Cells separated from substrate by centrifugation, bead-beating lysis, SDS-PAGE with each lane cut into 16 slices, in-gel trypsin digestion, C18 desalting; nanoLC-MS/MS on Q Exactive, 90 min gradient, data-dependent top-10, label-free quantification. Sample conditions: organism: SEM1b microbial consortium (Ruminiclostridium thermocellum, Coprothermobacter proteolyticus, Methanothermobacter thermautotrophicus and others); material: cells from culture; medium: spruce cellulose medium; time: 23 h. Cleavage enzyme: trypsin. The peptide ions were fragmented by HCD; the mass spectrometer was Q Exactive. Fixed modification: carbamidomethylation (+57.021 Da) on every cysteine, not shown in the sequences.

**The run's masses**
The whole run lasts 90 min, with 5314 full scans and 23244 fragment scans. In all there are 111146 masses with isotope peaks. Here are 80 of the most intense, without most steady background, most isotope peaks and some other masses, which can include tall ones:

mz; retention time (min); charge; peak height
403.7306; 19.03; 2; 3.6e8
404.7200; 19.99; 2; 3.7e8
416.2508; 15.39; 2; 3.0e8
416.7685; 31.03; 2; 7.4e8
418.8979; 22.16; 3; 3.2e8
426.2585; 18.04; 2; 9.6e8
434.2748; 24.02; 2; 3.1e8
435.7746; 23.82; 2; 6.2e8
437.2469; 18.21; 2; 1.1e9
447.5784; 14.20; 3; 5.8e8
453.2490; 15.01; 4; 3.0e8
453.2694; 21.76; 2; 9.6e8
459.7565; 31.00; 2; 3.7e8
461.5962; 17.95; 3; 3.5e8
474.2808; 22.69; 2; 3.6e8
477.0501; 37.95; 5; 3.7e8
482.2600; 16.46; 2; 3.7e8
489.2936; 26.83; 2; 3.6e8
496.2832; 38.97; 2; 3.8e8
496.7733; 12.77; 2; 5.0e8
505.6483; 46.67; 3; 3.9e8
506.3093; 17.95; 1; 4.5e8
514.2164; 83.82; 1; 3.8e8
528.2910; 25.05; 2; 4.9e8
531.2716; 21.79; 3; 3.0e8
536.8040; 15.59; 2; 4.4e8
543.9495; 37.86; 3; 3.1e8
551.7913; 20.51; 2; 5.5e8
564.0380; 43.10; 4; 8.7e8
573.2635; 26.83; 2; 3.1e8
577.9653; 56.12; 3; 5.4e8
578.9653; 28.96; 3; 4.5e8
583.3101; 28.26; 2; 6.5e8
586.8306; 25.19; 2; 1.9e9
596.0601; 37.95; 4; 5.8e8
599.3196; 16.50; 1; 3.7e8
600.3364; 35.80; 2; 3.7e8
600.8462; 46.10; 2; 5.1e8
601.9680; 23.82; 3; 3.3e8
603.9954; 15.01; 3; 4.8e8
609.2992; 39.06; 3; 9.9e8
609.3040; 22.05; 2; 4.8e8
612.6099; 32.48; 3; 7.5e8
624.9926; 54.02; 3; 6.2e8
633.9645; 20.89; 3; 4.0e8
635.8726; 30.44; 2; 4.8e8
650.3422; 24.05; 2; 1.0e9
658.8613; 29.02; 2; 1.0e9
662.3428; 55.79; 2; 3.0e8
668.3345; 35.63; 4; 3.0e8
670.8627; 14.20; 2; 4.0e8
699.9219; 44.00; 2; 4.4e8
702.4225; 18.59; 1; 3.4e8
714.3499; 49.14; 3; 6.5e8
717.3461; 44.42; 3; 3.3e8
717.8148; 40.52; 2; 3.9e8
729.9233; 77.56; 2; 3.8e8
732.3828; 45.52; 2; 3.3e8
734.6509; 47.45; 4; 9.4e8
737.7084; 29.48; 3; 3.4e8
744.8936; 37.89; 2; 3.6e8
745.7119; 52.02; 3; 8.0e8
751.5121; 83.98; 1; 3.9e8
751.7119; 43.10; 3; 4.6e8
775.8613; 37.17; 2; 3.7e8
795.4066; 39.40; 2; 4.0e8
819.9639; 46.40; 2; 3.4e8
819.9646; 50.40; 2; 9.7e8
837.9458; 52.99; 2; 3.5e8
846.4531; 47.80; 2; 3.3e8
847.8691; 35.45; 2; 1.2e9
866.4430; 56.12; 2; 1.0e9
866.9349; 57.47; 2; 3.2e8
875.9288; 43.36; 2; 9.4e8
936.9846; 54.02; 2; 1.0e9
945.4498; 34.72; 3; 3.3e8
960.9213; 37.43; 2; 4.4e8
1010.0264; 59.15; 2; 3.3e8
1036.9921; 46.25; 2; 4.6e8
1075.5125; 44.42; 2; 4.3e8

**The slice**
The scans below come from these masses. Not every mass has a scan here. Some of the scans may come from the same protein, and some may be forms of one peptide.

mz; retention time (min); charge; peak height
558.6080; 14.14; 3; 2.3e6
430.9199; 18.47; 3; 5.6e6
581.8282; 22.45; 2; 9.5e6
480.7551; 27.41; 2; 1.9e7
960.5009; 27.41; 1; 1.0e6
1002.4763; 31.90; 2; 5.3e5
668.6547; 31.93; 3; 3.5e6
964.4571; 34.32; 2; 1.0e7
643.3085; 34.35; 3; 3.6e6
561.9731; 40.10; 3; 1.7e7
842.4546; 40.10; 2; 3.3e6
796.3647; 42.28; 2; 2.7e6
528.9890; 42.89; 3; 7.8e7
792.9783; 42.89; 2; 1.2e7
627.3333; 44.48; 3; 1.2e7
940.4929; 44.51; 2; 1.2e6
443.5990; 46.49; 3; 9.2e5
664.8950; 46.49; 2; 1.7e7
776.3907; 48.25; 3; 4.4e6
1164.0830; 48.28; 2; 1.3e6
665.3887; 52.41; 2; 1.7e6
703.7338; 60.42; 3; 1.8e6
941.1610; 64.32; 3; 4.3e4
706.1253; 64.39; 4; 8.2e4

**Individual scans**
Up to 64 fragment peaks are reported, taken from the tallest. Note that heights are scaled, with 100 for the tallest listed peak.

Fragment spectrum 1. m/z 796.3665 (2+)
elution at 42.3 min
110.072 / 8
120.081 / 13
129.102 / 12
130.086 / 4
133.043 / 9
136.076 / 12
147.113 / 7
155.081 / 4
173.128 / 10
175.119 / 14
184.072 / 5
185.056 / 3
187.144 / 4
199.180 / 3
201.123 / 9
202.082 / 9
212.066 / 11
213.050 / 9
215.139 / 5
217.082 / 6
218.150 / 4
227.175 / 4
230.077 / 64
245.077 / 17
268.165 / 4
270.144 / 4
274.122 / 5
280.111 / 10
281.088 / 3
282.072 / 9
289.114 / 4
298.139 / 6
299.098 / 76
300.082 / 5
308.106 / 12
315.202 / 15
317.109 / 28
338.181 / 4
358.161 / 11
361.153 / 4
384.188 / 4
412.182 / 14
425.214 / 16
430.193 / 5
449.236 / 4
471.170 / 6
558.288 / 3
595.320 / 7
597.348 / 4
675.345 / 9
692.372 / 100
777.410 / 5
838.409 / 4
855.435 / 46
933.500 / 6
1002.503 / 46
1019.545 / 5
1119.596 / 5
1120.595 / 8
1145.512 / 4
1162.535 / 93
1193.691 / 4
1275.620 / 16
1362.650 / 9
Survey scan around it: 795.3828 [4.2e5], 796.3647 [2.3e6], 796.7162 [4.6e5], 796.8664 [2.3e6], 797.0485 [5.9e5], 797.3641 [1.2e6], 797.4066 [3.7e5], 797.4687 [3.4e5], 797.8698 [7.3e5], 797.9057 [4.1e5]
Suggested sequence: NDSICFYPGISYR
Probability correct: 0.99
Fragment annotation:
175.12 → y1
338.18 → y2
425.21 → y3
595.32 → y5
692.37 → y6
855.44 → y7
1002.50 → y8
1162.54 → y9
1275.62 → y10
1362.65 → y11
230.08 → b2
317.11 → b3
430.19 → b4
675.35 → y6-NH3
838.41 → y7-NH3
1145.51 → y9-NH3
212.07 → b2-H2O
213.05 → b2-NH3
299.10 → b3-H2O
300.08 → b3-NH3
412.18 → b4-H2O
202.08 → a2
289.11 → a3
155.08 → internal-PG
173.13 → internal-SI-CO
201.12 → internal-SI
268.17 → internal-PGI
274.12 → internal-IC
280.11 → internal-CF-CO
308.11 → internal-CF
361.15 → internal-SIC
471.17 → internal-CFY
120.08 → F immonium
133.04 → C(cam) immonium
136.08 → Y immonium

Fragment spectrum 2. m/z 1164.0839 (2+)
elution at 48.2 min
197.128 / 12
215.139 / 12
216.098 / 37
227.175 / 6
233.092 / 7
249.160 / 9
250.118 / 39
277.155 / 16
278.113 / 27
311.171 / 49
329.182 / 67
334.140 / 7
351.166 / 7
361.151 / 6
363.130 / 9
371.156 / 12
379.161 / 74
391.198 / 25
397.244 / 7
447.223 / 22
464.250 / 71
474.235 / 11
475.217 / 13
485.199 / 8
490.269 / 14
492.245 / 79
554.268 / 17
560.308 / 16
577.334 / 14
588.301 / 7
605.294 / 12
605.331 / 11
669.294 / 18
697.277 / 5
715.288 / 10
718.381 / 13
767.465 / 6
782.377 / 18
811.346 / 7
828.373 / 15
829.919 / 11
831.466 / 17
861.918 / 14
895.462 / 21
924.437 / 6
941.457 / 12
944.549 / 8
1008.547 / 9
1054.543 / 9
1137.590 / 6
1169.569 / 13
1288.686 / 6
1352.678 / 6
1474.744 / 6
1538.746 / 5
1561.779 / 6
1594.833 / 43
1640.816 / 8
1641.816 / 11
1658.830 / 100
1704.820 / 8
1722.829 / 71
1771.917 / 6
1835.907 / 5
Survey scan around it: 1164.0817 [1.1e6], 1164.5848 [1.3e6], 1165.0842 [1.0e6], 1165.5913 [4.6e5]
Suggested sequence: ITNYLPSGENTEILLDM(ox)M(ox)IK
Probability correct: 0.99
Fragment annotation:
554.27 → y4
669.29 → y5
782.38 → y6
895.46 → y7
1008.55 → y8
1137.59 → y9
1352.68 → y11
1538.75 → y13
1722.83 → y15
861.92 → y15 2+
1835.91 → y16
215.14 → b2
329.18 → b3
492.25 → b4
605.33 → b5
490.27 → y4-CH4SO
605.29 → y5-CH4SO
718.38 → y6-CH4SO
831.47 → y7-CH4SO
944.55 → y8-CH4SO
1288.69 → y11-CH4SO
1474.74 → y13-CH4SO
1561.78 → y14-CH4SO
1658.83 → y15-CH4SO
1704.82 → y15-H2O
829.92 → y15-CH4SO 2+
1771.92 → y16-CH4SO
197.13 → b2-H2O
311.17 → b3-H2O
474.24 → b4-H2O
475.22 → b4-NH3
588.30 → b5-NH3
464.25 → a4
577.33 → a5
361.15 → internal-TNY-H2O
371.16 → internal-PSGE
379.16 → internal-TNY
391.20 → internal-NYL
485.20 → internal-PSGEN

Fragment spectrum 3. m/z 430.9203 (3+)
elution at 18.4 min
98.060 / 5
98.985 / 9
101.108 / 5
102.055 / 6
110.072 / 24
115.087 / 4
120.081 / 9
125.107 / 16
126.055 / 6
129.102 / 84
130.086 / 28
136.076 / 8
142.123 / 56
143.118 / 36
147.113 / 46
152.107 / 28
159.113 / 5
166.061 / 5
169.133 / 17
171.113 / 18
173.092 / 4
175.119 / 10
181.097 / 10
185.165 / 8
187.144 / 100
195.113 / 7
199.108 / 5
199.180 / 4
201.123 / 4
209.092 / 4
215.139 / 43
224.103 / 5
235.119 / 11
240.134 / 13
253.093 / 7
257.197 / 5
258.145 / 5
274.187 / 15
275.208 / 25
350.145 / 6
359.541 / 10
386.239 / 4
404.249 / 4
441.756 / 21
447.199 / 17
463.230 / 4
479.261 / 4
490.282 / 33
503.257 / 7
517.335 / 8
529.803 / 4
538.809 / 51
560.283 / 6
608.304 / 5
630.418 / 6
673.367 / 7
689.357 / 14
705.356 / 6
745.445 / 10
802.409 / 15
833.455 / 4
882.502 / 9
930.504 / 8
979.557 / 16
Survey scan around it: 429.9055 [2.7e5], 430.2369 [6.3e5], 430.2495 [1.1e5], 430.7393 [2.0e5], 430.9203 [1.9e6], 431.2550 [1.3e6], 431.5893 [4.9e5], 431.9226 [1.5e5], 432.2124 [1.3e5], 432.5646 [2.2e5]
Suggested sequence: LTPPHDILEKK
Probability correct: 0.99
Fragment annotation:
147.11 → y1
275.21 → y2
404.25 → y3
517.34 → y4
630.42 → y5
745.45 → y6
882.50 → y7
441.76 → y7 2+
979.56 → y8
490.28 → y8 2+
538.81 → y9 2+
359.54 → y9 3+
215.14 → b2
129.10 → y1-H2O
130.09 → y1-NH3
257.20 → y2-H2O
386.24 → y3-H2O
529.80 → y9-H2O 2+
187.14 → a2
171.11 → internal-TP-CO
181.10 → internal-TP-H2O
195.11 → internal-PP
199.11 → internal-TP
235.12 → internal-PH
240.13 → internal-EK-H2O
253.09 → internal-HD
258.15 → internal-EK
350.15 → internal-PHD
447.20 → internal-PPHD
463.23 → internal-PHDI
479.26 → internal-HDIL
560.28 → internal-PPHDI
673.37 → internal-PPHDIL
705.36 → internal-PHDILE
101.11 → K immonium
102.06 → E immonium
110.07 → H immonium

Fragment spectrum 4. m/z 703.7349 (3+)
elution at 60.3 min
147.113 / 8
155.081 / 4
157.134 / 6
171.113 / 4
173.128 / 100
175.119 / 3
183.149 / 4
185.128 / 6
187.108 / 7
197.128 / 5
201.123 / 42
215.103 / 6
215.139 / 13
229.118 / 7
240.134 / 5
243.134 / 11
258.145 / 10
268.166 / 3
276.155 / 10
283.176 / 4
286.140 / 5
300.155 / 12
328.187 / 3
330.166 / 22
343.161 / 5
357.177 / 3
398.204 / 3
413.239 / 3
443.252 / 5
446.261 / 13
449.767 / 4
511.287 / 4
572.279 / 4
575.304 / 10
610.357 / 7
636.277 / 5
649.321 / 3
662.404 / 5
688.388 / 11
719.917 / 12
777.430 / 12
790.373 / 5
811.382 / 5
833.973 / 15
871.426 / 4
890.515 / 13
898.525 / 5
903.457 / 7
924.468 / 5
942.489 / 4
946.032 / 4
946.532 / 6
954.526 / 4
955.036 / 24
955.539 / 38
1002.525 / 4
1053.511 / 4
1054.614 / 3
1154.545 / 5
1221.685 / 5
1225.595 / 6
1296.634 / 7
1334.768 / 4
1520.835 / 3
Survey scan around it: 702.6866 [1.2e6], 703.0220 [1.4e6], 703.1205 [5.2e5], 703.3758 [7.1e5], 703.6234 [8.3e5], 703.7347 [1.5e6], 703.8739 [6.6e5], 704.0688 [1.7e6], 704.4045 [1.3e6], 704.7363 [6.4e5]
Suggested sequence: SIELIDDRIVGPIIEGLEK
Probability correct: 0.99
Fragment annotation:
147.11 → y1
276.16 → y2
446.26 → y4
575.30 → y5
688.39 → y6
898.53 → y8
449.77 → y8 2+
955.54 → y9
1054.61 → y10
662.40 → y12 2+
719.92 → y13 2+
777.43 → y14 2+
833.97 → y15 2+
890.52 → y16 2+
955.04 → y17 2+
201.12 → b2
330.17 → b3
443.25 → b4
942.49 → b8
258.15 → y2-H2O
946.03 → y17-H2O 2+
173.13 → a2
155.08 → internal-GP
171.11 → internal-GL
215.14 → internal-IE-CO
229.12 → internal-ID
243.13 → internal-IE
268.17 → internal-GPI
300.16 → internal-IEG
413.24 → internal-IIEG
946.53 → y17-H2O 2+ isotope

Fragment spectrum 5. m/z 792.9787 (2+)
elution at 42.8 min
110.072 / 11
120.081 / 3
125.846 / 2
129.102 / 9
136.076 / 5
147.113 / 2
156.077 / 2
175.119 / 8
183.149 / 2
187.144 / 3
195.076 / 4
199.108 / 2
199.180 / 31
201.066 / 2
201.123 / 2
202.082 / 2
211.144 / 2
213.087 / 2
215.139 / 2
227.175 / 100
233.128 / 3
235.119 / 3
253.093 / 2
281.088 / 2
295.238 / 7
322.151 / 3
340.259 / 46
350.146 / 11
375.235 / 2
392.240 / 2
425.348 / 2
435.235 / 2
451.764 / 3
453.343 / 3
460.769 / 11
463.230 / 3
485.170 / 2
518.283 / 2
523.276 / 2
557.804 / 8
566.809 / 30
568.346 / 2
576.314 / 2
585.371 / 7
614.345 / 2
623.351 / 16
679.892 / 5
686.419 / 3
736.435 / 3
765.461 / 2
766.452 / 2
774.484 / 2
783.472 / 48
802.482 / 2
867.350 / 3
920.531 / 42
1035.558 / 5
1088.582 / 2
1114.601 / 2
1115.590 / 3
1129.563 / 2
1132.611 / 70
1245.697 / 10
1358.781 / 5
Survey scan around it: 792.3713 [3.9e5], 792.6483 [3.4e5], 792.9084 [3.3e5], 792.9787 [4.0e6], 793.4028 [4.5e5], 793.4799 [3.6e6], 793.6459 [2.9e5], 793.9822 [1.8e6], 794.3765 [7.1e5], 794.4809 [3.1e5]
Suggested sequence: ILILPDHPTPLSLR
Probability correct: 0.99
Fragment annotation:
175.12 → y1
375.24 → y3
585.37 → y5
686.42 → y6
783.47 → y7
392.24 → y7 2+
920.53 → y8
460.77 → y8 2+
1035.56 → y9
518.28 → y9 2+
1132.61 → y10
566.81 → y10 2+
1245.70 → y11
623.35 → y11 2+
1358.78 → y12
679.89 → y12 2+
736.44 → y13 2+
227.18 → b2
340.26 → b3
453.34 → b4
802.48 → b7
568.35 → y5-NH3
765.46 → y7-H2O
766.45 → y7-NH3
451.76 → y8-H2O 2+
1114.60 → y10-H2O
1115.59 → y10-NH3
557.80 → y10-H2O 2+
614.35 → y11-H2O 2+
199.18 → a2
425.35 → a4
774.48 → a7
183.15 → internal-LP-CO
199.11 → internal-PT
201.12 → internal-LS
211.14 → internal-LP
213.09 → internal-PD
235.12 → internal-HP
253.09 → internal-DH
350.15 → internal-PDH
463.23 → internal-LPDH
110.07 → H immonium

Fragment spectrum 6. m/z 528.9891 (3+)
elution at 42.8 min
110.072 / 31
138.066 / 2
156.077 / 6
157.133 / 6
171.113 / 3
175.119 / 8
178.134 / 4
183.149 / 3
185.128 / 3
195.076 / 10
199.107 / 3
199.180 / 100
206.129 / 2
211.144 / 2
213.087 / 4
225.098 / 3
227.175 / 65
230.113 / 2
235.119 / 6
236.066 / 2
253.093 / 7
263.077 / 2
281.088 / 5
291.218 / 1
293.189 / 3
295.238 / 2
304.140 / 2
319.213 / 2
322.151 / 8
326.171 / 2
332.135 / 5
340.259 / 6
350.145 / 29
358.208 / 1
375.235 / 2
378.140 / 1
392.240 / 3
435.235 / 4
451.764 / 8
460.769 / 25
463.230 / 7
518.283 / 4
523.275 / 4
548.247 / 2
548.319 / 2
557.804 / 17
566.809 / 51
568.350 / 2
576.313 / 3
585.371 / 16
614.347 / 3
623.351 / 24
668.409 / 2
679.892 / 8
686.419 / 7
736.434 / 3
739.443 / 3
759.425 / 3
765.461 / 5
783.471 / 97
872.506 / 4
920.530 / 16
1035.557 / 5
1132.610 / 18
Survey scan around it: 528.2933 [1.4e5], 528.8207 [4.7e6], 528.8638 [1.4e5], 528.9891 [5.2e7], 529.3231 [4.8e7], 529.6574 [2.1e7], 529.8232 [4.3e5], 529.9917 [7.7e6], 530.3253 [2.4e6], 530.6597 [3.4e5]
The same neutral mass as scan 5, in a different charge state and at about the same time. The peaks in common include that scan's y8 2+, y9, y9 2+, y10, y10 2+, y11 2+, y12 2+ and y13 2+.
Suggested sequence: ILILPDHPTPLSLR
Probability correct: 0.99
Fragment annotation:
175.12 → y1
375.24 → y3
585.37 → y5
293.19 → y5 2+
686.42 → y6
783.47 → y7
392.24 → y7 2+
920.53 → y8
460.77 → y8 2+
1035.56 → y9
518.28 → y9 2+
1132.61 → y10
566.81 → y10 2+
623.35 → y11 2+
679.89 → y12 2+
736.43 → y13 2+
227.18 → b2
340.26 → b3
358.21 → y3-NH3
568.35 → y5-NH3
668.41 → y6-H2O
765.46 → y7-H2O
451.76 → y8-H2O 2+
557.80 → y10-H2O 2+
614.35 → y11-H2O 2+
199.18 → a2
171.11 → internal-PT-CO
183.15 → internal-LP-CO
199.11 → internal-PT
211.14 → internal-LP
213.09 → internal-PD
225.10 → internal-DH-CO
235.12 → internal-HP
253.09 → internal-DH
326.17 → internal-LPD
350.15 → internal-PDH
463.23 → internal-LPDH
548.25 → internal-PDHPT
110.07 → H immonium

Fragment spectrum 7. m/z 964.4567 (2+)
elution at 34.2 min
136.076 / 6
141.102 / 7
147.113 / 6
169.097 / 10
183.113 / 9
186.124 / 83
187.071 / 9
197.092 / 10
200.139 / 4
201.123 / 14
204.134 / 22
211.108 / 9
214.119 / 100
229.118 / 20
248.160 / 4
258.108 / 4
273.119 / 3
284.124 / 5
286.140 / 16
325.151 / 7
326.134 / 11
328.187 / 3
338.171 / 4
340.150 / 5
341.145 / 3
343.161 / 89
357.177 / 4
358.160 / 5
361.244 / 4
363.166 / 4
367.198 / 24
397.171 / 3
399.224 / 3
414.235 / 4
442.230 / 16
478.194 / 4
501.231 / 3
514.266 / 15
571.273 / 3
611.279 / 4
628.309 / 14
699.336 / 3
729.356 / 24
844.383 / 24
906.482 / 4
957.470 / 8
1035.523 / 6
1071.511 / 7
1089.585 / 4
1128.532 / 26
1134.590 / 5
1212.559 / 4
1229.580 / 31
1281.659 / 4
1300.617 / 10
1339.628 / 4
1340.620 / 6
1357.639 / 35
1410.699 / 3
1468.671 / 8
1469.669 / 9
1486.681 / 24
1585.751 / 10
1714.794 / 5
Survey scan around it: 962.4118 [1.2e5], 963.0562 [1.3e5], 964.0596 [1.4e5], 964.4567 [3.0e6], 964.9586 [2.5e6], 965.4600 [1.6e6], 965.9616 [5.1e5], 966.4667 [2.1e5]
Suggested sequence: NVEVEGATGNIDTNFYGK
Probability correct: 0.99
Fragment annotation:
147.11 → y1
204.13 → y2
367.20 → y3
514.27 → y4
628.31 → y5
729.36 → y6
844.38 → y7
957.47 → y8
1071.51 → y9
1128.53 → y10
1229.58 → y11
1357.64 → y13
1486.68 → y14
1585.75 → y15
1714.79 → y16
214.12 → b2
343.16 → b3
442.23 → b4
571.27 → b5
699.34 → b7
1212.56 → y11-NH3
1339.63 → y13-H2O
1340.62 → y13-NH3
1468.67 → y14-H2O
197.09 → b2-NH3
325.15 → b3-H2O
326.13 → b3-NH3
186.12 → a2
414.24 → a4
187.07 → internal-EG
201.12 → internal-VE-CO
211.11 → internal-VE-H2O
229.12 → internal-VE
258.11 → internal-EGA
273.12 → internal-TGN
286.14 → internal-VEG
328.19 → internal-VEV
340.15 → internal-EVE-H2O
357.18 → internal-VEGA
358.16 → internal-EVE
363.17 → internal-TNF
478.19 → internal-DTNF
136.08 → Y immonium
1469.67 → y14-H2O isotope

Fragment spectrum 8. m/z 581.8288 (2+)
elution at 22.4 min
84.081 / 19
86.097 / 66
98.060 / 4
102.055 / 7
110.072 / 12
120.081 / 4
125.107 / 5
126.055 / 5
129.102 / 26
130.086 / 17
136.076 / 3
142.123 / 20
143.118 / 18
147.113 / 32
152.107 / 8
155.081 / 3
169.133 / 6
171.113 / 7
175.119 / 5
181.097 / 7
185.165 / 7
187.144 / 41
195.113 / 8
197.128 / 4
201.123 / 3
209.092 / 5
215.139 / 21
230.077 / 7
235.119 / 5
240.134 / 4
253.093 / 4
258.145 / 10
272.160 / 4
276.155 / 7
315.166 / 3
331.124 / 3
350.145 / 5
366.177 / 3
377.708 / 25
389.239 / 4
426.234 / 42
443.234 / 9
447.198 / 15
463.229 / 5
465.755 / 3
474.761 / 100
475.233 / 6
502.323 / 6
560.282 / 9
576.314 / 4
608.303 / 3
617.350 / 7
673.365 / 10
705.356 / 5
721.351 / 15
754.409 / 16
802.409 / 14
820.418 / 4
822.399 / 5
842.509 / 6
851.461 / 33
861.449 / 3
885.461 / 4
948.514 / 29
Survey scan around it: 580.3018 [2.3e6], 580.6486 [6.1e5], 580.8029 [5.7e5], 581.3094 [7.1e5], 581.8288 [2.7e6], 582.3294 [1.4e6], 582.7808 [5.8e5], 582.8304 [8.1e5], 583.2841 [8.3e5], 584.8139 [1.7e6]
Compared with scan 3, this peptide measures about 128.10 Da lighter. The peaks in common include scan 3's b2 and y1. Moved by the same mass: that scan's y3 to 276.16 (y2 here), y4 to 389.24 (y3 here), y5 to 502.32 (y4 here), y6 to 617.35 (y5 here), y7 to 754.41 (y6 here).
Suggested sequence: LTPPHDILEK
Probability correct: 0.99
Fragment annotation:
147.11 → y1
276.16 → y2
389.24 → y3
502.32 → y4
617.35 → y5
754.41 → y6
377.71 → y6 2+
851.46 → y7
426.23 → y7 2+
948.51 → y8
474.76 → y8 2+
215.14 → b2
129.10 → y1-H2O
130.09 → y1-NH3
258.15 → y2-H2O
465.76 → y8-H2O 2+
197.13 → b2-H2O
187.14 → a2
195.11 → internal-PP
235.12 → internal-PH
253.09 → internal-HD
350.15 → internal-PHD
366.18 → internal-HDI
447.20 → internal-PPHD
463.23 → internal-PHDI
560.28 → internal-PPHDI
576.31 → internal-PHDIL
673.37 → internal-PPHDIL
705.36 → internal-PHDILE
84.08 → K-NH3 immonium
86.10 → L/I immonium
102.06 → E immonium
110.07 → H immonium

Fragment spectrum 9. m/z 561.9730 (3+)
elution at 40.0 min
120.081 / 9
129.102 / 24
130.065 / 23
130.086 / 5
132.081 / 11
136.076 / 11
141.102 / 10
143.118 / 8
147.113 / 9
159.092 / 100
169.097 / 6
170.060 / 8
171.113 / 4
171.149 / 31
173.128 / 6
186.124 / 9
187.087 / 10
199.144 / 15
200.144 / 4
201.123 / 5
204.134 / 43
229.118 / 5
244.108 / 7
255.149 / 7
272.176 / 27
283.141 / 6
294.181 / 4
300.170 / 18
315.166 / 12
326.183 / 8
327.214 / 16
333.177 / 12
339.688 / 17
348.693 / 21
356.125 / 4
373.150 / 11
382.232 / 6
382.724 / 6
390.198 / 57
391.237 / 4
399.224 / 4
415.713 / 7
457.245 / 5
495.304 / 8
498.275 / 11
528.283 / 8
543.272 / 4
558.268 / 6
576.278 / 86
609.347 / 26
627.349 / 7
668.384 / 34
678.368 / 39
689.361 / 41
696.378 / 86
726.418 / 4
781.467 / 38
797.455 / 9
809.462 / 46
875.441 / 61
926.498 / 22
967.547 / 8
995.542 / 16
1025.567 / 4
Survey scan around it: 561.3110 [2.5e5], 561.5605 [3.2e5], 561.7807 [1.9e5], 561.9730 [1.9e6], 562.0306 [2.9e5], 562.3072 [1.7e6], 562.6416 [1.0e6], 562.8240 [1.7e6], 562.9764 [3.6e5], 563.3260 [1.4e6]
Suggested sequence: GLRPANSIWLWGEGK
Probability correct: 0.99
Fragment annotation:
147.11 → y1
204.13 → y2
333.18 → y3
390.20 → y4
576.28 → y5
689.36 → y6
875.44 → y7
171.11 → b2
327.21 → b3
495.30 → b5
609.35 → b6
696.38 → b7
348.69 → b7 2+
809.46 → b8
995.54 → b9
498.28 → b9 2+
129.10 → y1-H2O
130.09 → y1-NH3
186.12 → y2-H2O
315.17 → y3-H2O
187.09 → y4-NH3 2+
558.27 → y5-H2O
678.37 → b7-H2O
339.69 → b7-H2O 2+
143.12 → a2
668.38 → a7
781.47 → a8
967.55 → a9
141.10 → internal-PA-CO
169.10 → internal-PA
173.13 → internal-SI-CO
201.12 → internal-SI
244.11 → internal-WG
272.18 → internal-IW-CO
283.14 → internal-PAN
300.17 → internal-IW
373.15 → internal-WGE
543.27 → internal-WLWG
159.09 → W immonium

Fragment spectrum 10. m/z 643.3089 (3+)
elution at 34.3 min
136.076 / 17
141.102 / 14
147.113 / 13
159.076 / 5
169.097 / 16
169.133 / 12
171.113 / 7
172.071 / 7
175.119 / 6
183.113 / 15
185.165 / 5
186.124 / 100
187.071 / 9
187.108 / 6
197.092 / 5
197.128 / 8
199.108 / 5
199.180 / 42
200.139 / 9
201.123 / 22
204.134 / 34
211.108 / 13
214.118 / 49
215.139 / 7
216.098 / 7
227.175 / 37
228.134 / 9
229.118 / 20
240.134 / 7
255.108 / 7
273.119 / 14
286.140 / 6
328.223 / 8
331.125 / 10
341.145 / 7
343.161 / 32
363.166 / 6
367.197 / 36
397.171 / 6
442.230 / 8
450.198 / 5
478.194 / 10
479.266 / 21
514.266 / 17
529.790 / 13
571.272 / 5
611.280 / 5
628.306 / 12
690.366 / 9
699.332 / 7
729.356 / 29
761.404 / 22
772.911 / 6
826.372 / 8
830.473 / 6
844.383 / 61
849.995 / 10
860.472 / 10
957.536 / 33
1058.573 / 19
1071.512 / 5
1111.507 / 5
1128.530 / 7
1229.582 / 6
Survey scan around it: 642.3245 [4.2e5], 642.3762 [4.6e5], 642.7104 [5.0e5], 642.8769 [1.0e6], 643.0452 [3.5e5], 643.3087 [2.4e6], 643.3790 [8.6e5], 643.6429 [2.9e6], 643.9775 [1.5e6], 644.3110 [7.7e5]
Same neutral mass as scan 7, in a different charge state and at about the same time. The peaks in common include scan 7's y2, y3, y4, y6, y7, y9, y10 and y11.
Suggested sequence: NVEVEGATGNIDTNFYGK
Probability correct: 0.99
Fragment annotation:
147.11 → y1
204.13 → y2
367.20 → y3
514.27 → y4
729.36 → y6
844.38 → y7
1071.51 → y9
1128.53 → y10
1229.58 → y11
214.12 → b2
343.16 → b3
442.23 → b4
571.27 → b5
699.33 → b7
187.11 → y2-NH3
611.28 → y5-NH3
826.37 → y7-H2O
1111.51 → y10-NH3
197.09 → b2-NH3
186.12 → a2
159.08 → internal-TG
172.07 → internal-GN
187.07 → internal-EG
200.14 → internal-NI-CO
201.12 → internal-VE-CO
211.11 → internal-VE-H2O
216.10 → internal-TN
228.13 → internal-NI
229.12 → internal-VE
255.11 → internal-TGN-H2O
273.12 → internal-TGN
286.14 → internal-VEG
331.13 → internal-DTN
363.17 → internal-TNF
478.19 → internal-DTNF
136.08 → Y immonium

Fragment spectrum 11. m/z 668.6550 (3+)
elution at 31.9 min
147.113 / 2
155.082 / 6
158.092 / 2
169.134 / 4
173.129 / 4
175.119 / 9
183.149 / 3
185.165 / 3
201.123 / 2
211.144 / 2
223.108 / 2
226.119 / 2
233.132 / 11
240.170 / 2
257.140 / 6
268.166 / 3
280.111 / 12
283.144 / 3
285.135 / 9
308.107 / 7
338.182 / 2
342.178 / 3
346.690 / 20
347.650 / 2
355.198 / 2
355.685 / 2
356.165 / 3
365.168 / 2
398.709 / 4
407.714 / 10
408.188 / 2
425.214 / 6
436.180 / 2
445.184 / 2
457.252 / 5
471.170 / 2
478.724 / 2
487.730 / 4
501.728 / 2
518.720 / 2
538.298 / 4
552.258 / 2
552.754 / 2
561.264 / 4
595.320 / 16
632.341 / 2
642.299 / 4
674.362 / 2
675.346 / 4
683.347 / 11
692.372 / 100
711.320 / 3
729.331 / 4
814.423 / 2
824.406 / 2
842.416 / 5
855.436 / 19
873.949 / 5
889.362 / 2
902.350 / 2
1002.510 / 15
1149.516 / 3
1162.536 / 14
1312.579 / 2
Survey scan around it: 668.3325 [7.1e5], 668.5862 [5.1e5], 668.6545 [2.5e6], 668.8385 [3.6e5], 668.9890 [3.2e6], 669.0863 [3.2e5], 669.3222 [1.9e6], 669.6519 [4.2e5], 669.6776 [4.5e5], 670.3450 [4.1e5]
Relative to scan 1, this peptide measures about 412.22 Da heavier. Shared peaks include scan 1's y1, y2, y3, y5, y6, y7, y8 and y9. Shifted by that mass: scan 1's b2 to 642.30 (b5 here), b3 to 729.33 (b6 here), b4 to 842.42 (b7 here).
Suggested sequence: HFKNDSICFYPGISYR
Probability correct: 0.99
Fragment annotation:
175.12 → y1
338.18 → y2
425.21 → y3
538.30 → y4
595.32 → y5
692.37 → y6
346.69 → y6 2+
855.44 → y7
1002.51 → y8
1162.54 → y9
285.14 → b2
642.30 → b5
729.33 → b6
365.17 → b6 2+
842.42 → b7
501.73 → b8 2+
1149.52 → b9
1312.58 → b10
158.09 → y1-NH3
408.19 → y3-NH3
674.36 → y6-H2O
675.35 → y6-NH3
711.32 → b6-H2O
356.17 → b6-H2O 2+
824.41 → b7-H2O
257.14 → a2
814.42 → a7
155.08 → internal-PG
173.13 → internal-SI-CO
201.12 → internal-SI
268.17 → internal-PGI
280.11 → internal-CF-CO
308.11 → internal-CF
355.20 → internal-PGIS
471.17 → internal-CFY

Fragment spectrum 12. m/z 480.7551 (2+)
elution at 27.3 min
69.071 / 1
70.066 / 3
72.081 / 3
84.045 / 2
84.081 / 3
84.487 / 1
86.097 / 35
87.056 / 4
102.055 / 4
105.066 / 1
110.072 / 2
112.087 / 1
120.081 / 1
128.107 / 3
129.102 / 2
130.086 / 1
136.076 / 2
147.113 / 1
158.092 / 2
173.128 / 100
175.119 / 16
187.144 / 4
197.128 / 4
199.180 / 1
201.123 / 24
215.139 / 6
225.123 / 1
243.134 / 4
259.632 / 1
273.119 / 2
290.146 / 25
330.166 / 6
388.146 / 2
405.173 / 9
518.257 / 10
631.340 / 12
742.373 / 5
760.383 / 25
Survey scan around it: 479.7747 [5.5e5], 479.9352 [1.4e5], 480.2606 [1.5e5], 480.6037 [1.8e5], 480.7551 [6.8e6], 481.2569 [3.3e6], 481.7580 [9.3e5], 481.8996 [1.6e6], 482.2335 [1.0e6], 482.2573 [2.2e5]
Against scan 4, the neutral mass is about 1148.69 Da lighter. Recurring here: scan 4's b2 and b3. Moved by the same mass, divided by the ion's charge: scan 4's y15 2+ to 259.63 (y4 2+ here).
Suggested sequence: SIELIDDR
Probability correct: 0.99
Fragment annotation:
175.12 → y1
290.15 → y2
405.17 → y3
518.26 → y4
259.63 → y4 2+
631.34 → y5
760.38 → y6
201.12 → b2
330.17 → b3
158.09 → y1-NH3
273.12 → y2-NH3
388.15 → y3-NH3
742.37 → y6-H2O
173.13 → a2
215.14 → internal-IE-CO
225.12 → internal-IE-H2O
243.13 → internal-IE
84.05 → E-H2O immonium
86.10 → L/I immonium
102.06 → E immonium
112.09 → R-NH3 immonium

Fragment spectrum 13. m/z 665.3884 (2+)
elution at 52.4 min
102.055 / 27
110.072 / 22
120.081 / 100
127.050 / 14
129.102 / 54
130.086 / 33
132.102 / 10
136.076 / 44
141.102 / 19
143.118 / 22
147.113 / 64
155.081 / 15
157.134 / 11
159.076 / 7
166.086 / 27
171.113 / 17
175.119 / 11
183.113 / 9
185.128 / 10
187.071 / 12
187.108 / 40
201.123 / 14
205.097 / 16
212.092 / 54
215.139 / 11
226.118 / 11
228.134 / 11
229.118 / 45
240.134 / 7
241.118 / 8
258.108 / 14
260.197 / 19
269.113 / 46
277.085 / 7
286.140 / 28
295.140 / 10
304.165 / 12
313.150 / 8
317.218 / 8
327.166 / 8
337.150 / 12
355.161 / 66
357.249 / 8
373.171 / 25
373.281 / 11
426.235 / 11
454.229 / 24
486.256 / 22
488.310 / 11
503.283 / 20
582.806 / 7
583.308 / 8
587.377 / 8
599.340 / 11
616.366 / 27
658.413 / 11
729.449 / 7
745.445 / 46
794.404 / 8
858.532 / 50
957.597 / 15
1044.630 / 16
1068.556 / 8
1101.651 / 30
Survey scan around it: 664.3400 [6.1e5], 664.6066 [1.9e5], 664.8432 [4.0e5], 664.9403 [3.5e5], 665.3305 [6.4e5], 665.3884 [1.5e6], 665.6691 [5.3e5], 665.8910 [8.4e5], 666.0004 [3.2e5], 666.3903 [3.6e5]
Suggested sequence: LN(deam)GSVISAVDLIK
Probability correct: 0.80
Runners-up: another sequence or form (confidence 0.20)
Fragment annotation:
147.11 → y1
260.20 → y2
373.28 → y3
488.31 → y4
587.38 → y5
658.41 → y6
745.45 → y7
858.53 → y8
957.60 → y9
1044.63 → y10
1101.65 → y11
229.12 → b2
286.14 → b3
373.17 → b4
129.10 → y1-H2O
130.09 → y1-NH3
212.09 → b2-NH3
269.11 → b3-NH3
355.16 → b4-H2O
454.23 → b5-H2O
201.12 → a2
143.12 → internal-AV-CO
159.08 → internal-SA
171.11 → internal-AV
187.11 → internal-SV

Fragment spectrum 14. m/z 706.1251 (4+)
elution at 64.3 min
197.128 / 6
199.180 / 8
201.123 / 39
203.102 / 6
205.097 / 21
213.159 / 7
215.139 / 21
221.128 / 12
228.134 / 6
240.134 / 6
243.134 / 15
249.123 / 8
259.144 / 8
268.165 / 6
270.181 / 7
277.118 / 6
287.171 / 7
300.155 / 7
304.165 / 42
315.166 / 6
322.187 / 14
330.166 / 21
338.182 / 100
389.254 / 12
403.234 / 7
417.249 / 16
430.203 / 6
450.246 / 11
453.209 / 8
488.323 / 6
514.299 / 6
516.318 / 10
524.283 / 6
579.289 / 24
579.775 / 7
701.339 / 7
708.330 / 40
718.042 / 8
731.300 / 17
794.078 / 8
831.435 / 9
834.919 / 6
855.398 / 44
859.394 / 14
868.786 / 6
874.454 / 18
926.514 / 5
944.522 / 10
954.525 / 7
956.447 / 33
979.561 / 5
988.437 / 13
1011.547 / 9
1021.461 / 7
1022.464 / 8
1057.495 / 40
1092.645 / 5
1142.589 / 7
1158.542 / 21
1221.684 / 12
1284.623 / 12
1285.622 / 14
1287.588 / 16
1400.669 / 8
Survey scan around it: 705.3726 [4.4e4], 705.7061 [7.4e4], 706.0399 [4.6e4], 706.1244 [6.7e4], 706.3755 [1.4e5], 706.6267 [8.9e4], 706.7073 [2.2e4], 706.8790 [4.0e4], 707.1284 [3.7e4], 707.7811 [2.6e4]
Compared with scan 4, the neutral mass is about 712.29 Da heavier. The peaks in common include scan 4's b2 and b3. Moved by the same mass: that scan's y1 to 859.39 (y6 here), y2 to 988.44 (y7 here), y4 to 1158.54 (y9 here), y5 to 1287.59 (y10 here), y6 to 1400.67 (y11 here).
Suggested sequence: SIELIDDRIVGPIIEGLEKYDDYR
Probability correct: 0.90
Fragment annotation:
338.18 → y2
453.21 → y3
731.30 → y5
859.39 → y6
430.20 → y6 2+
988.44 → y7
1158.54 → y9
579.78 → y9 2+
1287.59 → y10
1400.67 → y11
831.44 → y21 3+
874.45 → y22 3+
201.12 → b2
330.17 → b3
268.17 → internal-GPI
270.18 → internal-IVG
300.16 → internal-IEG
Probably mixed in: FGVIVGSGIGGITTFEEQFR, charge 3, m/z 705.37; its peaks: b2 205.10, b3 304.17, y2 322.19, b4 417.25, y3 450.25, b5 516.32, y4 579.29, y5 708.33, y6 855.40, b11 944.52, y7 956.45, y8 1057.50, y11 1284.62

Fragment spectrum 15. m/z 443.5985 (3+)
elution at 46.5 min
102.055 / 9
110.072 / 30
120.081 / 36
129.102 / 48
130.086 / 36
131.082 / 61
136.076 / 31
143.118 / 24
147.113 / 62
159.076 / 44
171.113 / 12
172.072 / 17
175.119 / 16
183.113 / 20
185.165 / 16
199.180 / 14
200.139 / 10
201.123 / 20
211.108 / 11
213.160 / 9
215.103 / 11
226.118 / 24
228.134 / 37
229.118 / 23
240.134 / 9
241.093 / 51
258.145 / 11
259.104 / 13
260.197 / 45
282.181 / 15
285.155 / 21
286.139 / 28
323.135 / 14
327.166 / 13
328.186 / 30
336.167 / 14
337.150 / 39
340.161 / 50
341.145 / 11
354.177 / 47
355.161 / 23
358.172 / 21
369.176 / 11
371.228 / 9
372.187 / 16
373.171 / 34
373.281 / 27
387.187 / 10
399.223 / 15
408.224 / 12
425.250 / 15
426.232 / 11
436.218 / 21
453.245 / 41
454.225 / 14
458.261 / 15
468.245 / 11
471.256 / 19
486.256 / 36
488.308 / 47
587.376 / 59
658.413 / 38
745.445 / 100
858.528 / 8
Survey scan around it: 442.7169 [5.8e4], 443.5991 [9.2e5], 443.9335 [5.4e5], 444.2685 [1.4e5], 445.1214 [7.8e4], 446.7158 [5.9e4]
Suggested sequence: LNGSVISAVDLIK
Probability correct: 0.99
Fragment annotation:
147.11 → y1
260.20 → y2
373.28 → y3
488.31 → y4
587.38 → y5
658.41 → y6
745.45 → y7
858.53 → y8
228.13 → b2
285.16 → b3
372.19 → b4
471.26 → b5
129.10 → y1-H2O
130.09 → y1-NH3
211.11 → b2-NH3
354.18 → b4-H2O
355.16 → b4-NH3
453.25 → b5-H2O
454.23 → b5-NH3
200.14 → a2
131.08 → internal-SA-CO
143.12 → internal-AV-CO
159.08 → internal-SA
171.11 → internal-AV
172.07 → internal-NG
183.11 → internal-IS-H2O
185.17 → internal-VI-CO
201.12 → internal-IS
213.16 → internal-VI
215.10 → internal-VD
229.12 → internal-DL
240.13 → internal-SAV-H2O
241.09 → internal-NGS-H2O
258.15 → internal-SAV
259.10 → internal-NGS
286.14 → internal-AVD
328.19 → internal-VDL
358.17 → internal-NGSV
371.23 → internal-VISA
373.17 → internal-SAVD
399.22 → internal-AVDL

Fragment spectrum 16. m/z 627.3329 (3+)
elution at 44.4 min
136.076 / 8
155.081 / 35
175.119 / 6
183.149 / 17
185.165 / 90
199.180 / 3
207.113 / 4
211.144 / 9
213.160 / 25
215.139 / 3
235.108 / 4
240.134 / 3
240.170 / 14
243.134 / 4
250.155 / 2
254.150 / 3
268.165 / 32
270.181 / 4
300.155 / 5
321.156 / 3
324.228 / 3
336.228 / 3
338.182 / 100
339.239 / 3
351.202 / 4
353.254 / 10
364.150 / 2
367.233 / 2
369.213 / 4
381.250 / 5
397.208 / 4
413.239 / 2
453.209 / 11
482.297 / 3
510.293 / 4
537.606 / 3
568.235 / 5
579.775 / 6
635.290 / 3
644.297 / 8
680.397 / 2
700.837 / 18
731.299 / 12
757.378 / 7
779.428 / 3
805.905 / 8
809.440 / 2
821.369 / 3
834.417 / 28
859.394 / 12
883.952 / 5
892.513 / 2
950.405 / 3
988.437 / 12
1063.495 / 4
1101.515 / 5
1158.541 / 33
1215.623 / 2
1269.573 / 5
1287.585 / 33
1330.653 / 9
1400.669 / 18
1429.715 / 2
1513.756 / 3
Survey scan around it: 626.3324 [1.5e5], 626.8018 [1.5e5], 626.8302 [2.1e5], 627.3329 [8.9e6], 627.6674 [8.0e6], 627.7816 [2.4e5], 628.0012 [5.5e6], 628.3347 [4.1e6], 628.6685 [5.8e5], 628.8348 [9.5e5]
Compared with scan 14, this peptide measures about 941.49 Da lighter. Recurring here: scan 14's y3, y5, y6, y7, y9, y9 2+, y10 and y11.
Suggested sequence: IVGPIIEGLEKYDDYR
Probability correct: 0.99
Fragment annotation:
175.12 → y1
338.18 → y2
453.21 → y3
568.24 → y4
731.30 → y5
859.39 → y6
988.44 → y7
1101.52 → y8
1158.54 → y9
579.78 → y9 2+
1287.59 → y10
644.30 → y10 2+
1400.67 → y11
700.84 → y11 2+
1513.76 → y12
757.38 → y12 2+
805.91 → y13 2+
537.61 → y13 3+
834.42 → y14 2+
883.95 → y15 2+
213.16 → b2
270.18 → b3
367.23 → b4
321.16 → y2-NH3
1269.57 → y10-H2O
635.29 → y10-H2O 2+
185.17 → a2
339.24 → a4
155.08 → internal-GP
183.15 → internal-PI-CO
211.14 → internal-PI
215.14 → internal-IE-CO
243.13 → internal-IE
254.15 → internal-VGP
268.17 → internal-GPI
300.16 → internal-IEG
324.23 → internal-PII
381.25 → internal-GPII
413.24 → internal-IIEG
510.29 → internal-PIIEG
136.08 → Y immonium

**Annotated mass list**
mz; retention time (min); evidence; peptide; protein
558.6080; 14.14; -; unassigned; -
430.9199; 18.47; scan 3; LTPPHDILEKK; Proposed homoserine kinase (A3DEZ5)
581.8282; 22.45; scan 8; LTPPHDILEK; Proposed homoserine kinase (A3DEZ5)
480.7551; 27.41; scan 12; SIELIDDR; Proposed homoserine kinase (A3DEZ5)
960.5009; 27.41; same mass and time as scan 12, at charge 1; SIELIDDR; Proposed homoserine kinase (A3DEZ5)
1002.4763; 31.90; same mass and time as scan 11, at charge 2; HFKNDSICFYPGISYR; Proposed homoserine kinase (A3DEZ5)
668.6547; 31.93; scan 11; HFKNDSICFYPGISYR; Proposed homoserine kinase (A3DEZ5)
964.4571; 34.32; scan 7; NVEVEGATGNIDTNFYGK; Proposed homoserine kinase (A3DEZ5)
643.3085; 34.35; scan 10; NVEVEGATGNIDTNFYGK; Proposed homoserine kinase (A3DEZ5)
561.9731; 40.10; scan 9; GLRPANSIWLWGEGK; Proposed homoserine kinase (A3DEZ5)
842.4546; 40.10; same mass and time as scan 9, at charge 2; GLRPANSIWLWGEGK; Proposed homoserine kinase (A3DEZ5)
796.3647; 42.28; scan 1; NDSICFYPGISYR; Proposed homoserine kinase (A3DEZ5)
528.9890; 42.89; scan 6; ILILPDHPTPLSLR; Proposed homoserine kinase (A3DEZ5)
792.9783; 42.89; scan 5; ILILPDHPTPLSLR; Proposed homoserine kinase (A3DEZ5)
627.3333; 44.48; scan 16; IVGPIIEGLEKYDDYR; Proposed homoserine kinase (A3DEZ5)
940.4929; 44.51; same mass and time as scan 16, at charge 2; IVGPIIEGLEKYDDYR; Proposed homoserine kinase (A3DEZ5)
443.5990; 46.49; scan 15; LNGSVISAVDLIK; Proposed homoserine kinase (A3DEZ5)
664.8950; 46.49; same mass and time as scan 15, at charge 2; LNGSVISAVDLIK; Proposed homoserine kinase (A3DEZ5)
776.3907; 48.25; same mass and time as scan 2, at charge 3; ITNYLPSGENTEILLDM(ox)M(ox)IK; Proposed homoserine kinase (A3DEZ5)
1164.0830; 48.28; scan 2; ITNYLPSGENTEILLDM(ox)M(ox)IK; Proposed homoserine kinase (A3DEZ5)
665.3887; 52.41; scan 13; LN(deam)GSVISAVDLIK (uncertain); Proposed homoserine kinase (A3DEZ5), if the peptide is right
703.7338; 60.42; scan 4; SIELIDDRIVGPIIEGLEK; Proposed homoserine kinase (A3DEZ5)
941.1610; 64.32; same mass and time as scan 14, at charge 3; SIELIDDRIVGPIIEGLEKYDDYR; Proposed homoserine kinase (A3DEZ5)
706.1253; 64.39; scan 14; SIELIDDRIVGPIIEGLEKYDDYR; Proposed homoserine kinase (A3DEZ5)

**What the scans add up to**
- Scans 1, 2, 3, 4, 5, 6, 7, 8, 9, 10, 11, 12, 14, 15 and 16: 13 peptides of Proposed homoserine kinase (Cthe_1292, A3DEZ5, Acetivibrio thermocellus). These scans cover residues 135-150, 164-194, 212-226, 239-251, 261-278 and 315-352 of its 402 residues. Scan 13 may belong here too.